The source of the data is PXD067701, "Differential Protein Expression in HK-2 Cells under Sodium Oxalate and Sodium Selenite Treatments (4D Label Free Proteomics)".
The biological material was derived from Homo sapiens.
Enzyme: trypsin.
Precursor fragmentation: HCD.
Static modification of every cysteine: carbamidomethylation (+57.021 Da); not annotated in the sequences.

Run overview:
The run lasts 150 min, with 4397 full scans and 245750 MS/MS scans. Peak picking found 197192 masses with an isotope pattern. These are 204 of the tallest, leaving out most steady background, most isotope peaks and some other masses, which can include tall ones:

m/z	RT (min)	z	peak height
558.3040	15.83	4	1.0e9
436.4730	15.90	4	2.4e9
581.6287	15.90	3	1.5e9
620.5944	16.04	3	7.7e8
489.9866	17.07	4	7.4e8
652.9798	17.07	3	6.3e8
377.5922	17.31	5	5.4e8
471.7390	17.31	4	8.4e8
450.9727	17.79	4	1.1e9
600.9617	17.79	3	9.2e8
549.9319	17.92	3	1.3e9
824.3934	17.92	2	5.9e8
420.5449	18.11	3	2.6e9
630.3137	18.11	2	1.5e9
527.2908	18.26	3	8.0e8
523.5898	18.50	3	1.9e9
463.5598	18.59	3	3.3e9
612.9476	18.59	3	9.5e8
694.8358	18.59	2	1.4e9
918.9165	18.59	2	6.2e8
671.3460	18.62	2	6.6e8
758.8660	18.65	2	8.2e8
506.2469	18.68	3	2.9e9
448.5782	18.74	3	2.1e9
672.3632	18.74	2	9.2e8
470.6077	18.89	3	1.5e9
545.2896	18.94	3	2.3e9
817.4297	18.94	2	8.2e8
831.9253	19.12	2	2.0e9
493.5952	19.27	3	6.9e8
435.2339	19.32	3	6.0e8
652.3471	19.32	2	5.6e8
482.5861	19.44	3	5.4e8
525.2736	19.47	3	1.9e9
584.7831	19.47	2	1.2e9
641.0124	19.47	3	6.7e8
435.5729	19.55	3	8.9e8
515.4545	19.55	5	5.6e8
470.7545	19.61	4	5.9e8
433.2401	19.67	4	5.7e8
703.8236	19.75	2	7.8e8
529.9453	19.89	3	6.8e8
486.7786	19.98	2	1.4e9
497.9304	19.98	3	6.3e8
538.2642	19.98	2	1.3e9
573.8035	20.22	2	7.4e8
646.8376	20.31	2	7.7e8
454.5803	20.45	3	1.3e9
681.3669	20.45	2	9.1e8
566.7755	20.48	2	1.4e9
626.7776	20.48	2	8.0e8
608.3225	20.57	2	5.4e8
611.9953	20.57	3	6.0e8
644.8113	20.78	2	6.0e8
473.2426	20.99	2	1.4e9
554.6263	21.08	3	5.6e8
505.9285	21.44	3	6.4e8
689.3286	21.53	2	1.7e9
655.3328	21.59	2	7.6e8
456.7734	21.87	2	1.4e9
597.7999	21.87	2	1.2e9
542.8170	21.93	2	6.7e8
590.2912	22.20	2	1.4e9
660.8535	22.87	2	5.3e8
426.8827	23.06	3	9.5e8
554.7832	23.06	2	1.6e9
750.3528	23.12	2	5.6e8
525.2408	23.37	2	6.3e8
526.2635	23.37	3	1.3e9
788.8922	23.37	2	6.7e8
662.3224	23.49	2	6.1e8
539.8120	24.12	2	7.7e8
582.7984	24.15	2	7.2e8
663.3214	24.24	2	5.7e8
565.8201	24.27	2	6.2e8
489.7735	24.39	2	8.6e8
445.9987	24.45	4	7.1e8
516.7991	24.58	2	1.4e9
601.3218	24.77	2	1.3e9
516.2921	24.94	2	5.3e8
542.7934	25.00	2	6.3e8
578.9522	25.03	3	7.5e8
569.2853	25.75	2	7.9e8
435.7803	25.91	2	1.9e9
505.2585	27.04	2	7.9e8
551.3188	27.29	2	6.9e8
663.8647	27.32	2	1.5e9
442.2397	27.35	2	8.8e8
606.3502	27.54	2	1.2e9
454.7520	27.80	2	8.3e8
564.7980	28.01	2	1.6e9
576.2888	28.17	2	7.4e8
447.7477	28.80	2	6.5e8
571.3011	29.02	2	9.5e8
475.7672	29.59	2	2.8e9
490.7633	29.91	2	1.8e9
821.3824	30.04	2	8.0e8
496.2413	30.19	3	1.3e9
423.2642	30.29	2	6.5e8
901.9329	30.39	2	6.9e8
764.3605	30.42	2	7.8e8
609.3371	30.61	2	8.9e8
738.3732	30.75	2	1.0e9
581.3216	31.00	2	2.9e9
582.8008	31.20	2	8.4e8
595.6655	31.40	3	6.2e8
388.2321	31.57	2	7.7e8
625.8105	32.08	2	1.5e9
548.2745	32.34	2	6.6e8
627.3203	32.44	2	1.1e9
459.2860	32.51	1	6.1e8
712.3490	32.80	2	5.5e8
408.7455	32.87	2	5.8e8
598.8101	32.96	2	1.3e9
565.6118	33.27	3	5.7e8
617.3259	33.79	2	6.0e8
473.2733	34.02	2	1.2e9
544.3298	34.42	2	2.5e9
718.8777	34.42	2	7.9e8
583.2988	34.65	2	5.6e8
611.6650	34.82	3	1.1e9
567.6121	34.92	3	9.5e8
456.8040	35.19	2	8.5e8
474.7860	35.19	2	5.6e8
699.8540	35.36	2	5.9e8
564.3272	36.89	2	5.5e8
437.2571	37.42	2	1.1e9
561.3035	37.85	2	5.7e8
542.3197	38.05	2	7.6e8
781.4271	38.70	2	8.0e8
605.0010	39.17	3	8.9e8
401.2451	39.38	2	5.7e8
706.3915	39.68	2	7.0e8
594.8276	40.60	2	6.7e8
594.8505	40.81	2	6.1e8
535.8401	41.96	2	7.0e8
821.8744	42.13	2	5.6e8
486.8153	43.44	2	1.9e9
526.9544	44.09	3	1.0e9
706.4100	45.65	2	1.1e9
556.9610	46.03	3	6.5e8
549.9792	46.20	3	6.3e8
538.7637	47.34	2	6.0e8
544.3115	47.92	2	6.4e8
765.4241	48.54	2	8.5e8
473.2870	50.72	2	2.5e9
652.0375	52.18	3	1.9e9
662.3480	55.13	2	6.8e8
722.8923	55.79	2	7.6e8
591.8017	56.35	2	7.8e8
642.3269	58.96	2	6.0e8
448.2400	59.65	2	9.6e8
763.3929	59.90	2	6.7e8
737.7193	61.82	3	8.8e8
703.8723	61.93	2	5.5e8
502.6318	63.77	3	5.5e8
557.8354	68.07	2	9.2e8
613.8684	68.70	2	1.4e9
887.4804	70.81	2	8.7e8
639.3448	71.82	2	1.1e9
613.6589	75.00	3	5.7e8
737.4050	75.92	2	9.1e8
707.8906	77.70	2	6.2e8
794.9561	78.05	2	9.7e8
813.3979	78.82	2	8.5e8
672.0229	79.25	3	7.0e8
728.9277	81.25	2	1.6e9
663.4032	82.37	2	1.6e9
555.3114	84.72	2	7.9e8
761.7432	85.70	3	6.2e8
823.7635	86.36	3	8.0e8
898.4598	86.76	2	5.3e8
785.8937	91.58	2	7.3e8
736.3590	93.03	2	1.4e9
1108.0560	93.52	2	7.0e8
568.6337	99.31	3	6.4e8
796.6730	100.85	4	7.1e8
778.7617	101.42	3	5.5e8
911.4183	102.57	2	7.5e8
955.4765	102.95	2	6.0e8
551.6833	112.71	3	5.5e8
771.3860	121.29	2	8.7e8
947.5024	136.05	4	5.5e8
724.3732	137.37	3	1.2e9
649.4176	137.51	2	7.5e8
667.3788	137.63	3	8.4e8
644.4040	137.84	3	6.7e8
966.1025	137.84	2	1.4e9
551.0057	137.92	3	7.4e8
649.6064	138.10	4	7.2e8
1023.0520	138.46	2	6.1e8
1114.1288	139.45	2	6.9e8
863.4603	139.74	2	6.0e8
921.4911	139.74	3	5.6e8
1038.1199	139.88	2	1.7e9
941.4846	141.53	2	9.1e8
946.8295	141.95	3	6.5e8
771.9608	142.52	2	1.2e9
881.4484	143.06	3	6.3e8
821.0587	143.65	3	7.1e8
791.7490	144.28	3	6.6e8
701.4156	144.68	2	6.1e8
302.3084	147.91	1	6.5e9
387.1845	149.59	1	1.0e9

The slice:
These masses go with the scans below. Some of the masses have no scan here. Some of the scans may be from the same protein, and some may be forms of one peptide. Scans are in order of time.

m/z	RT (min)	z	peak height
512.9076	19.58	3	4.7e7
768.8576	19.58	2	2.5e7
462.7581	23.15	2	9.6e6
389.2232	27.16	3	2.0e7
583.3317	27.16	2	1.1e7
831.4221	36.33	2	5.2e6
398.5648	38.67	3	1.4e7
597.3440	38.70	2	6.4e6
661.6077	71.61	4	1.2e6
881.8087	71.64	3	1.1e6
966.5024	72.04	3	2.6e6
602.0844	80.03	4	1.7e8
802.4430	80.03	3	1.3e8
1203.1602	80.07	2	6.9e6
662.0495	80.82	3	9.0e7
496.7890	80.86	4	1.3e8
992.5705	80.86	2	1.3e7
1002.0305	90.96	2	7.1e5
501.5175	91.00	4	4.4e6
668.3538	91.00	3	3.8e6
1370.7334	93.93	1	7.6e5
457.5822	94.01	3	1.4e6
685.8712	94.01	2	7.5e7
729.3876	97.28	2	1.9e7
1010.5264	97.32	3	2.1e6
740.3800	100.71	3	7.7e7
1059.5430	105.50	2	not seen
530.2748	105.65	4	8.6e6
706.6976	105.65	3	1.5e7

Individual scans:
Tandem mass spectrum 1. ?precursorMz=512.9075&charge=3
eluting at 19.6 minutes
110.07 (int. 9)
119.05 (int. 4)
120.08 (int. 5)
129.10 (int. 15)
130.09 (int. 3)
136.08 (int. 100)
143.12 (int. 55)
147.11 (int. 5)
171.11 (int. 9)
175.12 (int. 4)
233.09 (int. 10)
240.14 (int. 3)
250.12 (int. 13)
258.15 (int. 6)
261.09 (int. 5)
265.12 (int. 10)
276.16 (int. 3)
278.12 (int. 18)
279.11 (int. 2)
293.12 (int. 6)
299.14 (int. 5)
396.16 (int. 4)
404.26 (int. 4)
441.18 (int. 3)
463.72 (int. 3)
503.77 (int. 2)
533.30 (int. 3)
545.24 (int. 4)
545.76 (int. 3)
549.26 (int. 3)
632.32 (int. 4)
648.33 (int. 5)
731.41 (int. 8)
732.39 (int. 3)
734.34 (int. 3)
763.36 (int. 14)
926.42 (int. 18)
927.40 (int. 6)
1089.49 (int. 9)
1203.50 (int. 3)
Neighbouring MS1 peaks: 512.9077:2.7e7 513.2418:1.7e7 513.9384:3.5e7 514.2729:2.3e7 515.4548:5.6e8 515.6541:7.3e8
What it could be:
  GLYNYYDDEKEK | confident
Protein: Serpin H1 (SERPINH1, P50454)
Assignments:
129.10  y1-18
130.09  y1-17
136.08  Imm-Y
143.12  a2
147.11  y1
171.11  b2
250.12  int YN-28
258.15  y2-18
276.16  y2
278.12  int YN
404.26  y3
441.18  int YNY
463.72  y7(2+)
533.30  y4
545.24  y8(2+)
648.33  y5
763.36  y6
926.42  y7
1089.49  y8

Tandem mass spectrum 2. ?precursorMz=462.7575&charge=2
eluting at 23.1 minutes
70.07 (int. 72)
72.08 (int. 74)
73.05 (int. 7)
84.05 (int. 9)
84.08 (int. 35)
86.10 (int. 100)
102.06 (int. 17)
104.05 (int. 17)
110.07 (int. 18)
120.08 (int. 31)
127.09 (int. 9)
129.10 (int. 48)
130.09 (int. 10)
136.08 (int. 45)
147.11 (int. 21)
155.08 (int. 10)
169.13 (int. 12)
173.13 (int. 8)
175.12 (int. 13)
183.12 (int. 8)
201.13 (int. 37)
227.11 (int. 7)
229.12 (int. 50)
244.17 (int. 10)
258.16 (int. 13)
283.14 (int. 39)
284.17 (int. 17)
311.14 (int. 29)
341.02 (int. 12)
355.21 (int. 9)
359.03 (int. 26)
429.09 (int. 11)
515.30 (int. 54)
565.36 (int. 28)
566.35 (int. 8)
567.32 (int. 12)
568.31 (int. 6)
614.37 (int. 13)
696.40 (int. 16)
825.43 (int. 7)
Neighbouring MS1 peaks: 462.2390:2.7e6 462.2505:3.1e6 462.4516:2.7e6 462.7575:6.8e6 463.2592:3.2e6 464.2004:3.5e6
What it could be:
  VEMPLAHK | confident
Protein: Serpin H1 (SERPINH1, P50454)
Assignments:
70.07  Imm-P
72.08  Imm-V
84.05  Imm-E-18
84.08  Imm-K-17
86.10  Imm-L/I
102.06  Imm-E
104.05  Imm-M
110.07  Imm-H
129.10  y1-18
130.09  y1-17
147.11  y1
201.13  a2
229.12  b2
284.17  y2
355.21  y3
565.36  y5
696.40  y6
825.43  y7

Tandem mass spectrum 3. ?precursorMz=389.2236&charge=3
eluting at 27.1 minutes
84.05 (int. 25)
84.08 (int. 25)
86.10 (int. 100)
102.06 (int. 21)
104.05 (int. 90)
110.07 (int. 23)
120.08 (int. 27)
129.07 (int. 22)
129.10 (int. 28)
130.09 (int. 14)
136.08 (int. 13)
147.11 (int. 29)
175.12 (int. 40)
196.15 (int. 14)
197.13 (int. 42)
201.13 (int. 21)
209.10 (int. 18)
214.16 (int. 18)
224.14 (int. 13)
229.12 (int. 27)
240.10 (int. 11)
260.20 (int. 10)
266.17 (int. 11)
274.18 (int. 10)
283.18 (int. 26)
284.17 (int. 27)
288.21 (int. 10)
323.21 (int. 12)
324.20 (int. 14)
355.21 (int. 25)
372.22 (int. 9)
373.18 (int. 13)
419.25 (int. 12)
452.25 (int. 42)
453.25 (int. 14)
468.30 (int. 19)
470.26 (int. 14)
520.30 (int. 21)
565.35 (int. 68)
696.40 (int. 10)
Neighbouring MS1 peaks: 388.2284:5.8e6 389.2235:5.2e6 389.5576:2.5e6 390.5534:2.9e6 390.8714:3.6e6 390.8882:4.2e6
Relative to scan 2, this peptide measures about 241.15 Da heavier. The peaks in common include that scan's y1, y2, y3, y5 and y6. Moved by the same mass: scan 2's b2 to 470.26 (b4 here).
What it could be:
  QIVEMPLAHK | confident
Protein: Serpin H1 (SERPINH1, P50454)
Assignments:
84.05  Imm-E-18
84.08  Imm-K-17
86.10  Imm-L/I
102.06  Imm-E
104.05  Imm-M
110.07  Imm-H
129.10  y1-18
130.09  y1-17
147.11  y1
201.13  int VE-28
209.10  int AH
214.16  a2
224.14  b2-18
229.12  int VE
266.17  y2-18
283.18  y5(2+)
284.17  y2
323.21  b3-18
324.20  b3-17
355.21  y3
452.25  b4-18
453.25  b4-17
468.30  y4
470.26  b4
565.35  y5
696.40  y6

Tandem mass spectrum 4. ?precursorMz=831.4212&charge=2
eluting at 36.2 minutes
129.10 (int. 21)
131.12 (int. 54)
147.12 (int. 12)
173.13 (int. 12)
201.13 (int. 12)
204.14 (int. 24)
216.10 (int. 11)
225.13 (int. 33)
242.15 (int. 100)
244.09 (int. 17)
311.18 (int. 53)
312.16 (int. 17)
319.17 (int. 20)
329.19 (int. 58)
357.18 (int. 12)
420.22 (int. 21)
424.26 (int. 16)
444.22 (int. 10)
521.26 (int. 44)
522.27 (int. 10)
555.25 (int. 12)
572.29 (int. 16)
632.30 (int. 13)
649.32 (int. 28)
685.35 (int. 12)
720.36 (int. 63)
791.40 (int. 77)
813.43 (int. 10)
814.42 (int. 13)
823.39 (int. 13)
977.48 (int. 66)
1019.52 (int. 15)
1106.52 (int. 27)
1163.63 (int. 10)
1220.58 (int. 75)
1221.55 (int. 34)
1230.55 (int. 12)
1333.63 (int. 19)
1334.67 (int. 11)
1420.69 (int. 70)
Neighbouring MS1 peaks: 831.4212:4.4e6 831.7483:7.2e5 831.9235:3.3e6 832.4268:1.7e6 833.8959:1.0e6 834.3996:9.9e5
What it could be:
  LQSINEWAAQTTDGK | confident
Protein: Serpin H1 (SERPINH1, P50454)
Assignments:
129.10  y1-18
147.12  y1
173.13  int SI-28
201.13  int SI
204.14  y2
216.10  int QS
225.13  b2-17
242.15  b2
244.09  int NE
311.18  b3-18
312.16  b3-17
319.17  y3
329.19  b3
420.22  y4
424.26  b4-18
521.26  y5
632.30  y6-17
649.32  y6
685.35  b6
720.36  y7
791.40  y8
977.48  y9
1106.52  y10
1220.58  y11
1420.69  y13

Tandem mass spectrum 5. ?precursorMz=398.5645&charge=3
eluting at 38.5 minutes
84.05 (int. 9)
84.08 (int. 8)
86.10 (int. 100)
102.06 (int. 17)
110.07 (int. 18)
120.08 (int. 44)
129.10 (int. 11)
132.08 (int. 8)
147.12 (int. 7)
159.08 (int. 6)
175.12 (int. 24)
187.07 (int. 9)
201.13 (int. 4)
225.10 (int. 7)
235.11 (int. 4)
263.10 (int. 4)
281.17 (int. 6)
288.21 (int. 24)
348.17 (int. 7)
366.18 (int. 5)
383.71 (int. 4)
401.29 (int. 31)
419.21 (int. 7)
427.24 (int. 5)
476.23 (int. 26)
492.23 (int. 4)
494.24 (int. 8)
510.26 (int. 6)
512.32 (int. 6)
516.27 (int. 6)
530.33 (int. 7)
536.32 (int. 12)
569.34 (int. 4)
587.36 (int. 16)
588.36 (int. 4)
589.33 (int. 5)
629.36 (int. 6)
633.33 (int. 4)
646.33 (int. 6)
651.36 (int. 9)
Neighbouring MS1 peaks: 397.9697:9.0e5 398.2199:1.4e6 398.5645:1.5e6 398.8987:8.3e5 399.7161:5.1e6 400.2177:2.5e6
What it could be:
  EVHAGLGELLR | confident
Protein: Serpin H1 (SERPINH1, P50454)
Assignments:
84.05  Imm-E-18
86.10  Imm-L/I
102.06  a1
110.07  Imm-H
159.08  int GE-28
175.12  y1
187.07  int GE
201.13  a2
288.21  y2
348.17  b3-18
366.18  b3
401.29  y3
419.21  b4-18
476.23  b5-18
494.24  b5
512.32  y4-18
530.33  y4
569.34  y5-18
587.36  y5
646.33  b7-18

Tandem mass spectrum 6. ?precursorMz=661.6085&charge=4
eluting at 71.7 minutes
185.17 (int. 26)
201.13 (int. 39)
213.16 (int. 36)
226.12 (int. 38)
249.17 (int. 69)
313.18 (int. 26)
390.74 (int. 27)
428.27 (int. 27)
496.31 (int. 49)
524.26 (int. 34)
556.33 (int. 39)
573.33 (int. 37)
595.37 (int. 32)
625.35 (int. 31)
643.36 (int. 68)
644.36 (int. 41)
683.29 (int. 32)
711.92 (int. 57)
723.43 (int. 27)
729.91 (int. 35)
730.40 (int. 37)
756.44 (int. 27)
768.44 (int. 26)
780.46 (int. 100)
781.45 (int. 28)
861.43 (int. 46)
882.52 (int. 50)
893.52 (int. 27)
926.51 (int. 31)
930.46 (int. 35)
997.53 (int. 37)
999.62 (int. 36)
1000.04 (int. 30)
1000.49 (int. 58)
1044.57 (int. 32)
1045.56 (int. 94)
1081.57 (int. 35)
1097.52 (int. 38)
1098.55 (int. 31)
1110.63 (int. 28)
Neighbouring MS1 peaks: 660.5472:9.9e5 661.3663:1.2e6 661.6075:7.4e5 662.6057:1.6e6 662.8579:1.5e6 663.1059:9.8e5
What it could be:
  RSALQSINEWAAQTTDGKLPEVTK | probable
Protein: Serpin H1 (SERPINH1, P50454)
Assignments:
313.18  b6-18(2+)
428.27  b4
556.33  b5
573.33  y5
625.35  b6-18
643.36  b6
729.91  y14(2+)
756.44  b7
1044.57  y19(2+)

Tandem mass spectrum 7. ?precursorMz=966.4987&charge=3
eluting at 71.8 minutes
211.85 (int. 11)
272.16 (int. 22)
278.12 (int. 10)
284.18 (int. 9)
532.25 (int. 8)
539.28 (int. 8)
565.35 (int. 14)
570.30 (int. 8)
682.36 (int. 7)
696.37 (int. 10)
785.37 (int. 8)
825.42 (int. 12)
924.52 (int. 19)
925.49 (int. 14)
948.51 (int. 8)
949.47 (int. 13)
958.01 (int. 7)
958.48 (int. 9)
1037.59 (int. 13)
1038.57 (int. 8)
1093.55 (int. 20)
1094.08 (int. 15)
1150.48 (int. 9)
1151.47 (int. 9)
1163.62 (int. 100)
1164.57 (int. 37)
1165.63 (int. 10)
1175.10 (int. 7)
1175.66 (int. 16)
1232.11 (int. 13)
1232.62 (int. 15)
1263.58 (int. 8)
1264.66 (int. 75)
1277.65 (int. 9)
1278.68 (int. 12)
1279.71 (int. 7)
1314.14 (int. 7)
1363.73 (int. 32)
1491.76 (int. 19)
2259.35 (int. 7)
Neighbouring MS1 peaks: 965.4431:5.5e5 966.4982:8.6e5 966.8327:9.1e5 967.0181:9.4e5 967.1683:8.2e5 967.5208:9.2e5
Against scan 2, the neutral mass is about 1972.97 Da heavier. Shared peaks include that scan's y2, y5 and y7.
What it could be:
  TGLYNYYDDEKEKLQIVEMPLAHK | probable
Protein: Serpin H1 (SERPINH1, P50454)
Assignments:
272.16  b3
284.18  y2
532.25  b5-17
565.35  y5
696.37  y6
825.42  y7
1037.59  y9
1093.55  y18(2+)
1165.63  y10
1175.10  y19(2+)
1232.11  y20(2+)

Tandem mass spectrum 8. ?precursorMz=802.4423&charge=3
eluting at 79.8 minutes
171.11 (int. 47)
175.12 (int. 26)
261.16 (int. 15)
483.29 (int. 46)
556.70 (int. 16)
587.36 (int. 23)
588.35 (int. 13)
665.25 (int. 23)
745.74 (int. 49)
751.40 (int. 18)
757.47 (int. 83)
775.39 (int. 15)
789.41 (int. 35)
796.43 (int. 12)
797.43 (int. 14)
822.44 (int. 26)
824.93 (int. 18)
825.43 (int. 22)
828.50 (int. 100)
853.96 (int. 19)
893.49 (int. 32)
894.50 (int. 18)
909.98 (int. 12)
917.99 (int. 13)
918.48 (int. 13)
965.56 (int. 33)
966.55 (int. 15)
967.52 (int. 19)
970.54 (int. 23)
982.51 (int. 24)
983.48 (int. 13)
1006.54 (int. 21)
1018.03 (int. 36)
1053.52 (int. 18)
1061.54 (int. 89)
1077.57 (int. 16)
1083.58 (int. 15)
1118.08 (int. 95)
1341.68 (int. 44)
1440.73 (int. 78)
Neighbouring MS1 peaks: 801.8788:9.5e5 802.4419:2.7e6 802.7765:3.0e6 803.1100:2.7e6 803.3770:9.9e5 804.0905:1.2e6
What it could be:
  AVLSAEQLRDEEVHAGLGELLR | confident
Protein: Serpin H1 (SERPINH1, P50454)
Assignments:
171.11  b2
175.12  y1
483.29  y9(2+)
587.36  y5
745.74  y20(3+)
757.47  y7
789.41  b14(2+)
796.43  prec-18(3+)
797.43  y14(2+)
824.93  b15(2+)
825.43  b15(2+) isotope
828.50  y8
853.96  y15(2+)
909.98  b17(2+)
917.99  y16(2+)
965.56  y9
982.51  y17(2+)
1018.03  y18(2+)
1061.54  y19(2+)
1083.58  b10
1118.08  y20(2+)
1341.68  b12
1440.73  b13

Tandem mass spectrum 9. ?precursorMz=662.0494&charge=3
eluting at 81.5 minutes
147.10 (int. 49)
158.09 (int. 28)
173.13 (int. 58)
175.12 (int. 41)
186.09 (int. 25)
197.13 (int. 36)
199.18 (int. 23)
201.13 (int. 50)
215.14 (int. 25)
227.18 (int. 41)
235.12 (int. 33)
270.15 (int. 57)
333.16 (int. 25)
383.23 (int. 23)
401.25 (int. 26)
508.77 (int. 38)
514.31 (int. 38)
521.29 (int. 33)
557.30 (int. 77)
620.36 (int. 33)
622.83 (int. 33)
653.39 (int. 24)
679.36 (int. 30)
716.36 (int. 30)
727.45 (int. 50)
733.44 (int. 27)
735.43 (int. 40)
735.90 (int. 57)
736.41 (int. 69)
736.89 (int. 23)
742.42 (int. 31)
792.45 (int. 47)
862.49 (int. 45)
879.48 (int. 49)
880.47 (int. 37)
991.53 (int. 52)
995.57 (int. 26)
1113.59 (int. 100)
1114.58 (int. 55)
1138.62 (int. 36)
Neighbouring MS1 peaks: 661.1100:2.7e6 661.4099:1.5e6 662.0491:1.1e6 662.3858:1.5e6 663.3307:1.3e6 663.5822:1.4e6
What it could be:
  LSSLIILMPHHVEPLER | confident
Protein: Serpin H1 (SERPINH1, P50454)
Assignments:
158.09  y1-17
173.13  a2
175.12  y1
199.18  int LI-28
201.13  b2
227.18  int LI
270.15  b3-18
383.23  b4-18
401.25  b4
508.77  y8(2+)
514.31  y4
557.30  y9(2+)
622.83  y10(2+)
679.36  y11(2+)
742.42  y6
792.45  y13(2+)
879.48  y7
1113.59  y9

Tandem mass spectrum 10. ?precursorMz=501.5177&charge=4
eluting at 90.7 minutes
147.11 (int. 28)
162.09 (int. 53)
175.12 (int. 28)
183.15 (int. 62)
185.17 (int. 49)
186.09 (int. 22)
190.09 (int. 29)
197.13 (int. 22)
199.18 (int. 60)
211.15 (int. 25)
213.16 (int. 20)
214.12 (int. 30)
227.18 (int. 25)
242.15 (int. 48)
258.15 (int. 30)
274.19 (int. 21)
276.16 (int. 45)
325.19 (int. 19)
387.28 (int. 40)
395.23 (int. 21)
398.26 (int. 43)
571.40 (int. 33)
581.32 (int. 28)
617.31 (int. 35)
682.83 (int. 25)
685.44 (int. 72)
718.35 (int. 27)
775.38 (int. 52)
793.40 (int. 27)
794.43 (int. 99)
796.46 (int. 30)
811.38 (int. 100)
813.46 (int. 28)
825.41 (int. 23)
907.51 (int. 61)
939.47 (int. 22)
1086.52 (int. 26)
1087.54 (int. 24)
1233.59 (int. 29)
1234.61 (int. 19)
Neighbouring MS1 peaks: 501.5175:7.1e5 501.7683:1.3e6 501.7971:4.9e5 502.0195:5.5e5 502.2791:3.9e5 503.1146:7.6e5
What it could be:
  GALLVNAMFFKPHWDEK | confident
Protein: Serpin H1 (SERPINH1, P50454)
Assignments:
147.11  y1
242.15  b3
258.15  y2-18
617.31  y9(2+)
682.83  y10(2+)
718.35  y11(2+)
775.38  y12(2+)
811.38  y6
939.47  y7
1086.52  y8
1233.59  y9

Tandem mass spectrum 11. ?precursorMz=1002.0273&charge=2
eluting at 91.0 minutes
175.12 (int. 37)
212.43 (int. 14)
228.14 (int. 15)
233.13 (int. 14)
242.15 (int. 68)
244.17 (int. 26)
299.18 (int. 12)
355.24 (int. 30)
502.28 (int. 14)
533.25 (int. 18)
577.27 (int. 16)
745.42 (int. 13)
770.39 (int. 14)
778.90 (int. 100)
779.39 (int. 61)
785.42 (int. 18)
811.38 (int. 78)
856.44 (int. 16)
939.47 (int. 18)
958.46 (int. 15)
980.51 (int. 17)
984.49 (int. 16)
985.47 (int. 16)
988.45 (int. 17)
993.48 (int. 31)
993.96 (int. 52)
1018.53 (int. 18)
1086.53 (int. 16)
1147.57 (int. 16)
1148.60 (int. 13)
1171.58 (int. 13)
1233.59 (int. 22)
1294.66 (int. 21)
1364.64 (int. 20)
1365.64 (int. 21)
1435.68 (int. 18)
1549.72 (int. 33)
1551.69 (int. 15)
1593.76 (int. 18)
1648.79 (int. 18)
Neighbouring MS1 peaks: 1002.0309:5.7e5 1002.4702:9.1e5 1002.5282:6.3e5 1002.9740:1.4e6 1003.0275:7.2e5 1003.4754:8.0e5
The same neutral mass as scan 10, in a different charge state and at about the same time. Shared peaks include scan 10's b3, y6, y7, y8 and y9.
What it could be:
  GALLVNAMFFKPHWDEK | confident
Protein: Serpin H1 (SERPINH1, P50454)
Assignments:
242.15  b3
355.24  b4
811.38  y6
939.47  y7
1086.53  y8
1233.59  y9
1364.64  y10
1365.64  y10 isotope
1435.68  y11
1549.72  y12
1648.79  y13

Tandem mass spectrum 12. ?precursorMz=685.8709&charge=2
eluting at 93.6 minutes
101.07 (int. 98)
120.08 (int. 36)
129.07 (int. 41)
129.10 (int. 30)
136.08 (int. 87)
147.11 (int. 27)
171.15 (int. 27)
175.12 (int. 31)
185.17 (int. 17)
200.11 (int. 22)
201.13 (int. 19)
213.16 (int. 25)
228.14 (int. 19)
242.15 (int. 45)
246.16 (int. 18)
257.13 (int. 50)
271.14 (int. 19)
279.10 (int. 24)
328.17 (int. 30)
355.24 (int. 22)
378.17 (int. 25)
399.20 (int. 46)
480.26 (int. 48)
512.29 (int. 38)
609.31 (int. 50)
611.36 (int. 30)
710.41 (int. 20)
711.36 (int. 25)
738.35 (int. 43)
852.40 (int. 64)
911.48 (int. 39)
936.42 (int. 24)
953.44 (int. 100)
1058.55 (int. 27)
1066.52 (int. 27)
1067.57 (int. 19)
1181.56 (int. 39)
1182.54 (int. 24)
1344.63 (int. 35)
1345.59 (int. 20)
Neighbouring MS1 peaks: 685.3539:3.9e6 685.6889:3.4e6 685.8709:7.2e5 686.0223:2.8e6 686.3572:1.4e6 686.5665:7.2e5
What it could be:
  AGLAFSLYQAMAK | confident
Protein: Serpin H1 (SERPINH1, P50454)
Assignments:
101.07  a2
120.08  Imm-F
129.07  b2
129.10  y1-18
136.08  Imm-Y
147.11  y1
201.13  y2-17
242.15  b3
711.36  y6
911.48  y8
1058.55  y9

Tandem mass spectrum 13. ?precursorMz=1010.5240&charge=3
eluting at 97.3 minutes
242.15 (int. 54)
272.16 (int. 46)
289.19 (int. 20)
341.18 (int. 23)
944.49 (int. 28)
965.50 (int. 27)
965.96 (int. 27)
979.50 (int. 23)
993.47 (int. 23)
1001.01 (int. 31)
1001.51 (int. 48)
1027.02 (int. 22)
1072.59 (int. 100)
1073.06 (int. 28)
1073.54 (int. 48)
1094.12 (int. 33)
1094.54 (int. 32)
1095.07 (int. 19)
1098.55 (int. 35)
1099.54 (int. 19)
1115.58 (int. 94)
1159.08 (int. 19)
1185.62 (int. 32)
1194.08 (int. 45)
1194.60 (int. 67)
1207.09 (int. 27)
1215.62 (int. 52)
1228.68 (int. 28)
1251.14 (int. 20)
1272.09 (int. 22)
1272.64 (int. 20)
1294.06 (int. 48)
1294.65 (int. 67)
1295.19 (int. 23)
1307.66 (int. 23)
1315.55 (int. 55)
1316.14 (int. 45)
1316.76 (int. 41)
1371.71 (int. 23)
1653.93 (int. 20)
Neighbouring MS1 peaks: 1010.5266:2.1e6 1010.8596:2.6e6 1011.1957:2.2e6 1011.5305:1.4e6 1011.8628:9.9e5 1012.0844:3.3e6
What it could be:
  SALQSINEWAAQTTDGKLPEVTK[Carbamyl]DVER | unlikely
Protein: Serpin H1 (SERPINH1, P50454), if the peptide is right
Assignments:
272.16  b3
965.50  y17(2+)
1001.01  y18(2+)
1001.51  y8-17
1098.55  y9-17
1115.58  y9
1207.09  y21-17(2+)
1215.62  y21(2+)
1228.68  y10

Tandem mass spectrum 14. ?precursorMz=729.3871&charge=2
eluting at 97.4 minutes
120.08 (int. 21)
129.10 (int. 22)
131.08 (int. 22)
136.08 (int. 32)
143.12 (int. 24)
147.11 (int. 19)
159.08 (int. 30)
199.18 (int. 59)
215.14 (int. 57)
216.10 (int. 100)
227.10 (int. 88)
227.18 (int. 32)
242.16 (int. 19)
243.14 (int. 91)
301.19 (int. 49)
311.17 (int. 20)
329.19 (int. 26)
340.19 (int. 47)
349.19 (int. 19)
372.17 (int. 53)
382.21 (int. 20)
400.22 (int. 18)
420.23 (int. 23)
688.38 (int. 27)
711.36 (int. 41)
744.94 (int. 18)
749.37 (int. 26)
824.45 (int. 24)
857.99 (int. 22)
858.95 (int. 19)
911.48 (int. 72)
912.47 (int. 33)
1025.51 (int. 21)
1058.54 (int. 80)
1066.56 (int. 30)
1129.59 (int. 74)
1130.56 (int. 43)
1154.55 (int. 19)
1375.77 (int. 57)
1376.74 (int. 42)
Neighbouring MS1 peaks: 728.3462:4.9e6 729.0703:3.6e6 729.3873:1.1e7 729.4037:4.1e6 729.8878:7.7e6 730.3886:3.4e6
Against scan 12, this peptide measures about 87.03 Da heavier. Shared peaks include scan 12's y1, y6, y8 and y9. Shifted by that mass: that scan's b2 to 216.10 (b3 here), b3 to 329.19 (b4 here).
What it could be:
  SAGLAFSLYQAMAK | confident
Protein: Serpin H1 (SERPINH1, P50454)
Assignments:
120.08  Imm-F
129.10  y1-18
131.08  a2
136.08  Imm-Y
147.11  y1
159.08  b2
216.10  b3
301.19  a4
311.17  b4-18
329.19  b4
349.19  y3
382.21  b5-18
400.22  b5
420.23  y4
711.36  y6
824.45  y7
911.48  y8
1058.54  y9
1129.59  y10

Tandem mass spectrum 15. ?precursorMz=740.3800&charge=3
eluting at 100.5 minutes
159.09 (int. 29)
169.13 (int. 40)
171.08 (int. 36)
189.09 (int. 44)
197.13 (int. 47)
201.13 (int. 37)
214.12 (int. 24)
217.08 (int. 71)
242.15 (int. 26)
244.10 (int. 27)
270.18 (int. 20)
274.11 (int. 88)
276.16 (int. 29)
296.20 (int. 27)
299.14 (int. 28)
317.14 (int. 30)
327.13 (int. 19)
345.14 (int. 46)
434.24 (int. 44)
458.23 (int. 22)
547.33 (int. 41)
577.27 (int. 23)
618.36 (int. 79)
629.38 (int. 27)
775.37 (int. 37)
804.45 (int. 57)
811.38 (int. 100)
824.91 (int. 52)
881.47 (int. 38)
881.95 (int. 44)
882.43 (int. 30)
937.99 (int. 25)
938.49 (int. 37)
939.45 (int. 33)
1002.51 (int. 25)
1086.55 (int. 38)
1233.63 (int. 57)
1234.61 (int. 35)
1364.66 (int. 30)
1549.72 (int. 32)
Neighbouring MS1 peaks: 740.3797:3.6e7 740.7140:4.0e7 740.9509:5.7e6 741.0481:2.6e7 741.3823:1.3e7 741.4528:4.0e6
Compared with scan 10, this peptide measures about 216.08 Da heavier. Recurring here: scan 10's y6 and y12(2+). Moved by the same mass: scan 10's b3 to 458.23 (b5 here).
What it could be:
  TDGALLVNAMFFKPHWDEK | confident
Protein: Serpin H1 (SERPINH1, P50454)
Assignments:
159.09  Imm-W
189.09  a2
214.12  int VN
217.08  b2
242.15  int GAL
244.10  int DGA
274.11  b3
276.16  y2
327.13  b4-18
345.14  b4
458.23  b5
577.27  y4
775.37  y12(2+)
811.38  y6
824.91  y13(2+)
937.99  y15(2+)
938.49  y15(2+) isotope
1086.55  y8
1233.63  y9
1364.66  y10
1549.72  y12

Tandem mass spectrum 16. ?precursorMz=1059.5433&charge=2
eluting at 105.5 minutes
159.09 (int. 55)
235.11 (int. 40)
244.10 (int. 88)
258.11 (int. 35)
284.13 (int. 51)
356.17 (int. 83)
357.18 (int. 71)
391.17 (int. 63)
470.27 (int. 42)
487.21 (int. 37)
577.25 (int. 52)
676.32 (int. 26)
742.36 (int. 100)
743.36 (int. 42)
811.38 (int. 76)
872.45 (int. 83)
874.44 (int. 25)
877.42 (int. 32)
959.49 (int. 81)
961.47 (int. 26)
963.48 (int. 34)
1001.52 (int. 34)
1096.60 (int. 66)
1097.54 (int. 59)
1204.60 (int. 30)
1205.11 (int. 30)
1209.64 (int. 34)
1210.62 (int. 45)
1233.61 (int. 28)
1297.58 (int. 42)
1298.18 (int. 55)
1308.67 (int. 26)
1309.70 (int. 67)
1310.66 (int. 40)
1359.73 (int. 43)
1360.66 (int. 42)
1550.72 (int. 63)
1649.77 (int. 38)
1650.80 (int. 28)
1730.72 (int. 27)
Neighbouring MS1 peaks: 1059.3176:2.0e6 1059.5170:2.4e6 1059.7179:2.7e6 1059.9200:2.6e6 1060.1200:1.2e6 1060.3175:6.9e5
Compared with scan 15, the neutral mass is about 101.05 Da lighter. The peaks in common include that scan's y6 and y9. Shifted by that mass: scan 15's b4 to 244.10 (b3 here), b5 to 357.18 (b4 here).
What it could be:
  DGALLVNAMFFKPHWDEK | possible
Protein: Serpin H1 (SERPINH1, P50454), if the peptide is right
Assignments:
159.09  Imm-W
244.10  b3
357.18  b4
470.27  b5
577.25  y4
811.38  y6
872.45  y14-18(2+)
1233.61  y9

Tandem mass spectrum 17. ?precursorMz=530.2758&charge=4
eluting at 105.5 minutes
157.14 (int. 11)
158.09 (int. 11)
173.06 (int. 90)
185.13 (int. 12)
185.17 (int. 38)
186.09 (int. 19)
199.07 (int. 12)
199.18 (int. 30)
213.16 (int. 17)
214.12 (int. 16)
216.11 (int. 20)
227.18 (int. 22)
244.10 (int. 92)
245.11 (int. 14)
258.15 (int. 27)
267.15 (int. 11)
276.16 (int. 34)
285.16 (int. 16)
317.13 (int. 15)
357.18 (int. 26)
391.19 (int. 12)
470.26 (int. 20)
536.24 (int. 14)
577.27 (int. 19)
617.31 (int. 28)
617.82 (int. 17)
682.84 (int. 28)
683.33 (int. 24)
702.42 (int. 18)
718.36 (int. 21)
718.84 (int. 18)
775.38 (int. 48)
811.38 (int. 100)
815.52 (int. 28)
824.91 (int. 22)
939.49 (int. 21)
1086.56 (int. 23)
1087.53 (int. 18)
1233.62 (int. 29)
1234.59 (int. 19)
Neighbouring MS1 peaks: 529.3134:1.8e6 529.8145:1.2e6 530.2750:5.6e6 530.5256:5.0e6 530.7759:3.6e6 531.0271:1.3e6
Against scan 15, this peptide measures about 101.04 Da lighter. Recurring here: that scan's y2, y4, y6, y8, y9, y12(2+) and y13(2+). Moved by the same mass: scan 15's b3 to 173.06 (b2 here), b4 to 244.10 (b3 here), b5 to 357.18 (b4 here).
What it could be:
  DGALLVNAMFFKPHWDEK | confident
Protein: Serpin H1 (SERPINH1, P50454)
Assignments:
157.14  int AL-28
158.09  int NA-28
173.06  b2
185.13  int AL
185.17  int LV-28
186.09  int NA
199.18  int LL-28
213.16  int LV
214.12  int VN
227.18  int LL
244.10  b3
258.15  y2-18
276.16  y2
285.16  int VNA
317.13  int NAM
357.18  b4
391.19  y3
470.26  b5
577.27  y4
617.31  y9(2+)
682.84  y10(2+)
718.36  y11(2+)
775.38  y12(2+)
811.38  y6
824.91  y13(2+)
939.49  y7
1086.56  y8
1233.62  y9

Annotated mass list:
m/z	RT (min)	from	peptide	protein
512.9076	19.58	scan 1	GLYNYYDDEKEK	SERPINH1
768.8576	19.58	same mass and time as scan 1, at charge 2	GLYNYYDDEKEK	SERPINH1
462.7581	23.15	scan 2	VEMPLAHK	SERPINH1
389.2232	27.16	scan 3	QIVEMPLAHK	SERPINH1
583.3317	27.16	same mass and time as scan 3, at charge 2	QIVEMPLAHK	SERPINH1
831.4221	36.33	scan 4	LQSINEWAAQTTDGK	SERPINH1
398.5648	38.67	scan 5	EVHAGLGELLR	SERPINH1
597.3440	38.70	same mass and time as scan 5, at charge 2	EVHAGLGELLR	SERPINH1
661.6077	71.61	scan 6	RSALQSINEWAAQTTDGKLPEVTK	SERPINH1
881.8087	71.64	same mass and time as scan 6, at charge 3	RSALQSINEWAAQTTDGKLPEVTK	SERPINH1
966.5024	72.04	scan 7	TGLYNYYDDEKEKLQIVEMPLAHK	SERPINH1
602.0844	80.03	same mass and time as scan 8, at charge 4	AVLSAEQLRDEEVHAGLGELLR	SERPINH1
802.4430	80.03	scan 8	AVLSAEQLRDEEVHAGLGELLR	SERPINH1
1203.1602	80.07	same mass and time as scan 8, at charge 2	AVLSAEQLRDEEVHAGLGELLR	SERPINH1
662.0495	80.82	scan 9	LSSLIILMPHHVEPLER	SERPINH1
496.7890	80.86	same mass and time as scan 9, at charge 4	LSSLIILMPHHVEPLER	SERPINH1
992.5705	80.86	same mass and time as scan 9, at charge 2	LSSLIILMPHHVEPLER	SERPINH1
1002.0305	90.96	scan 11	GALLVNAMFFKPHWDEK	SERPINH1
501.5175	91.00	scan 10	GALLVNAMFFKPHWDEK	SERPINH1
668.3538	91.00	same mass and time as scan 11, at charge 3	GALLVNAMFFKPHWDEK	SERPINH1
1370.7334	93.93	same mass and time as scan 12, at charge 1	AGLAFSLYQAMAK	SERPINH1
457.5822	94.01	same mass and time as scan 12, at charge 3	AGLAFSLYQAMAK	SERPINH1
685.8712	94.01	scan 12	AGLAFSLYQAMAK	SERPINH1
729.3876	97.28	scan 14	SAGLAFSLYQAMAK	SERPINH1
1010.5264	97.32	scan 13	SALQSINEWAAQTTDGKLPEVTK[Carbamyl]DVER (only a guess)	SERPINH1, if the peptide is right
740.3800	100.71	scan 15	TDGALLVNAMFFKPHWDEK	SERPINH1
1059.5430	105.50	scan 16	DGALLVNAMFFKPHWDEK (uncertain)	SERPINH1, if the peptide is right
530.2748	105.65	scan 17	DGALLVNAMFFKPHWDEK	SERPINH1
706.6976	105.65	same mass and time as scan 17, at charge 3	DGALLVNAMFFKPHWDEK	SERPINH1

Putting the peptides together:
- Scans 1, 2, 3, 4, 5, 6, 7, 8, 9, 10, 11, 12, 14, 15 and 17: 14 peptides of Serpin H1 (SERPINH1, P50454). These scans cover residues 47-60, 95-116, 167-190, 195-213 and 240-280 of its 418 residues. Scans 13 and 16 may belong here too.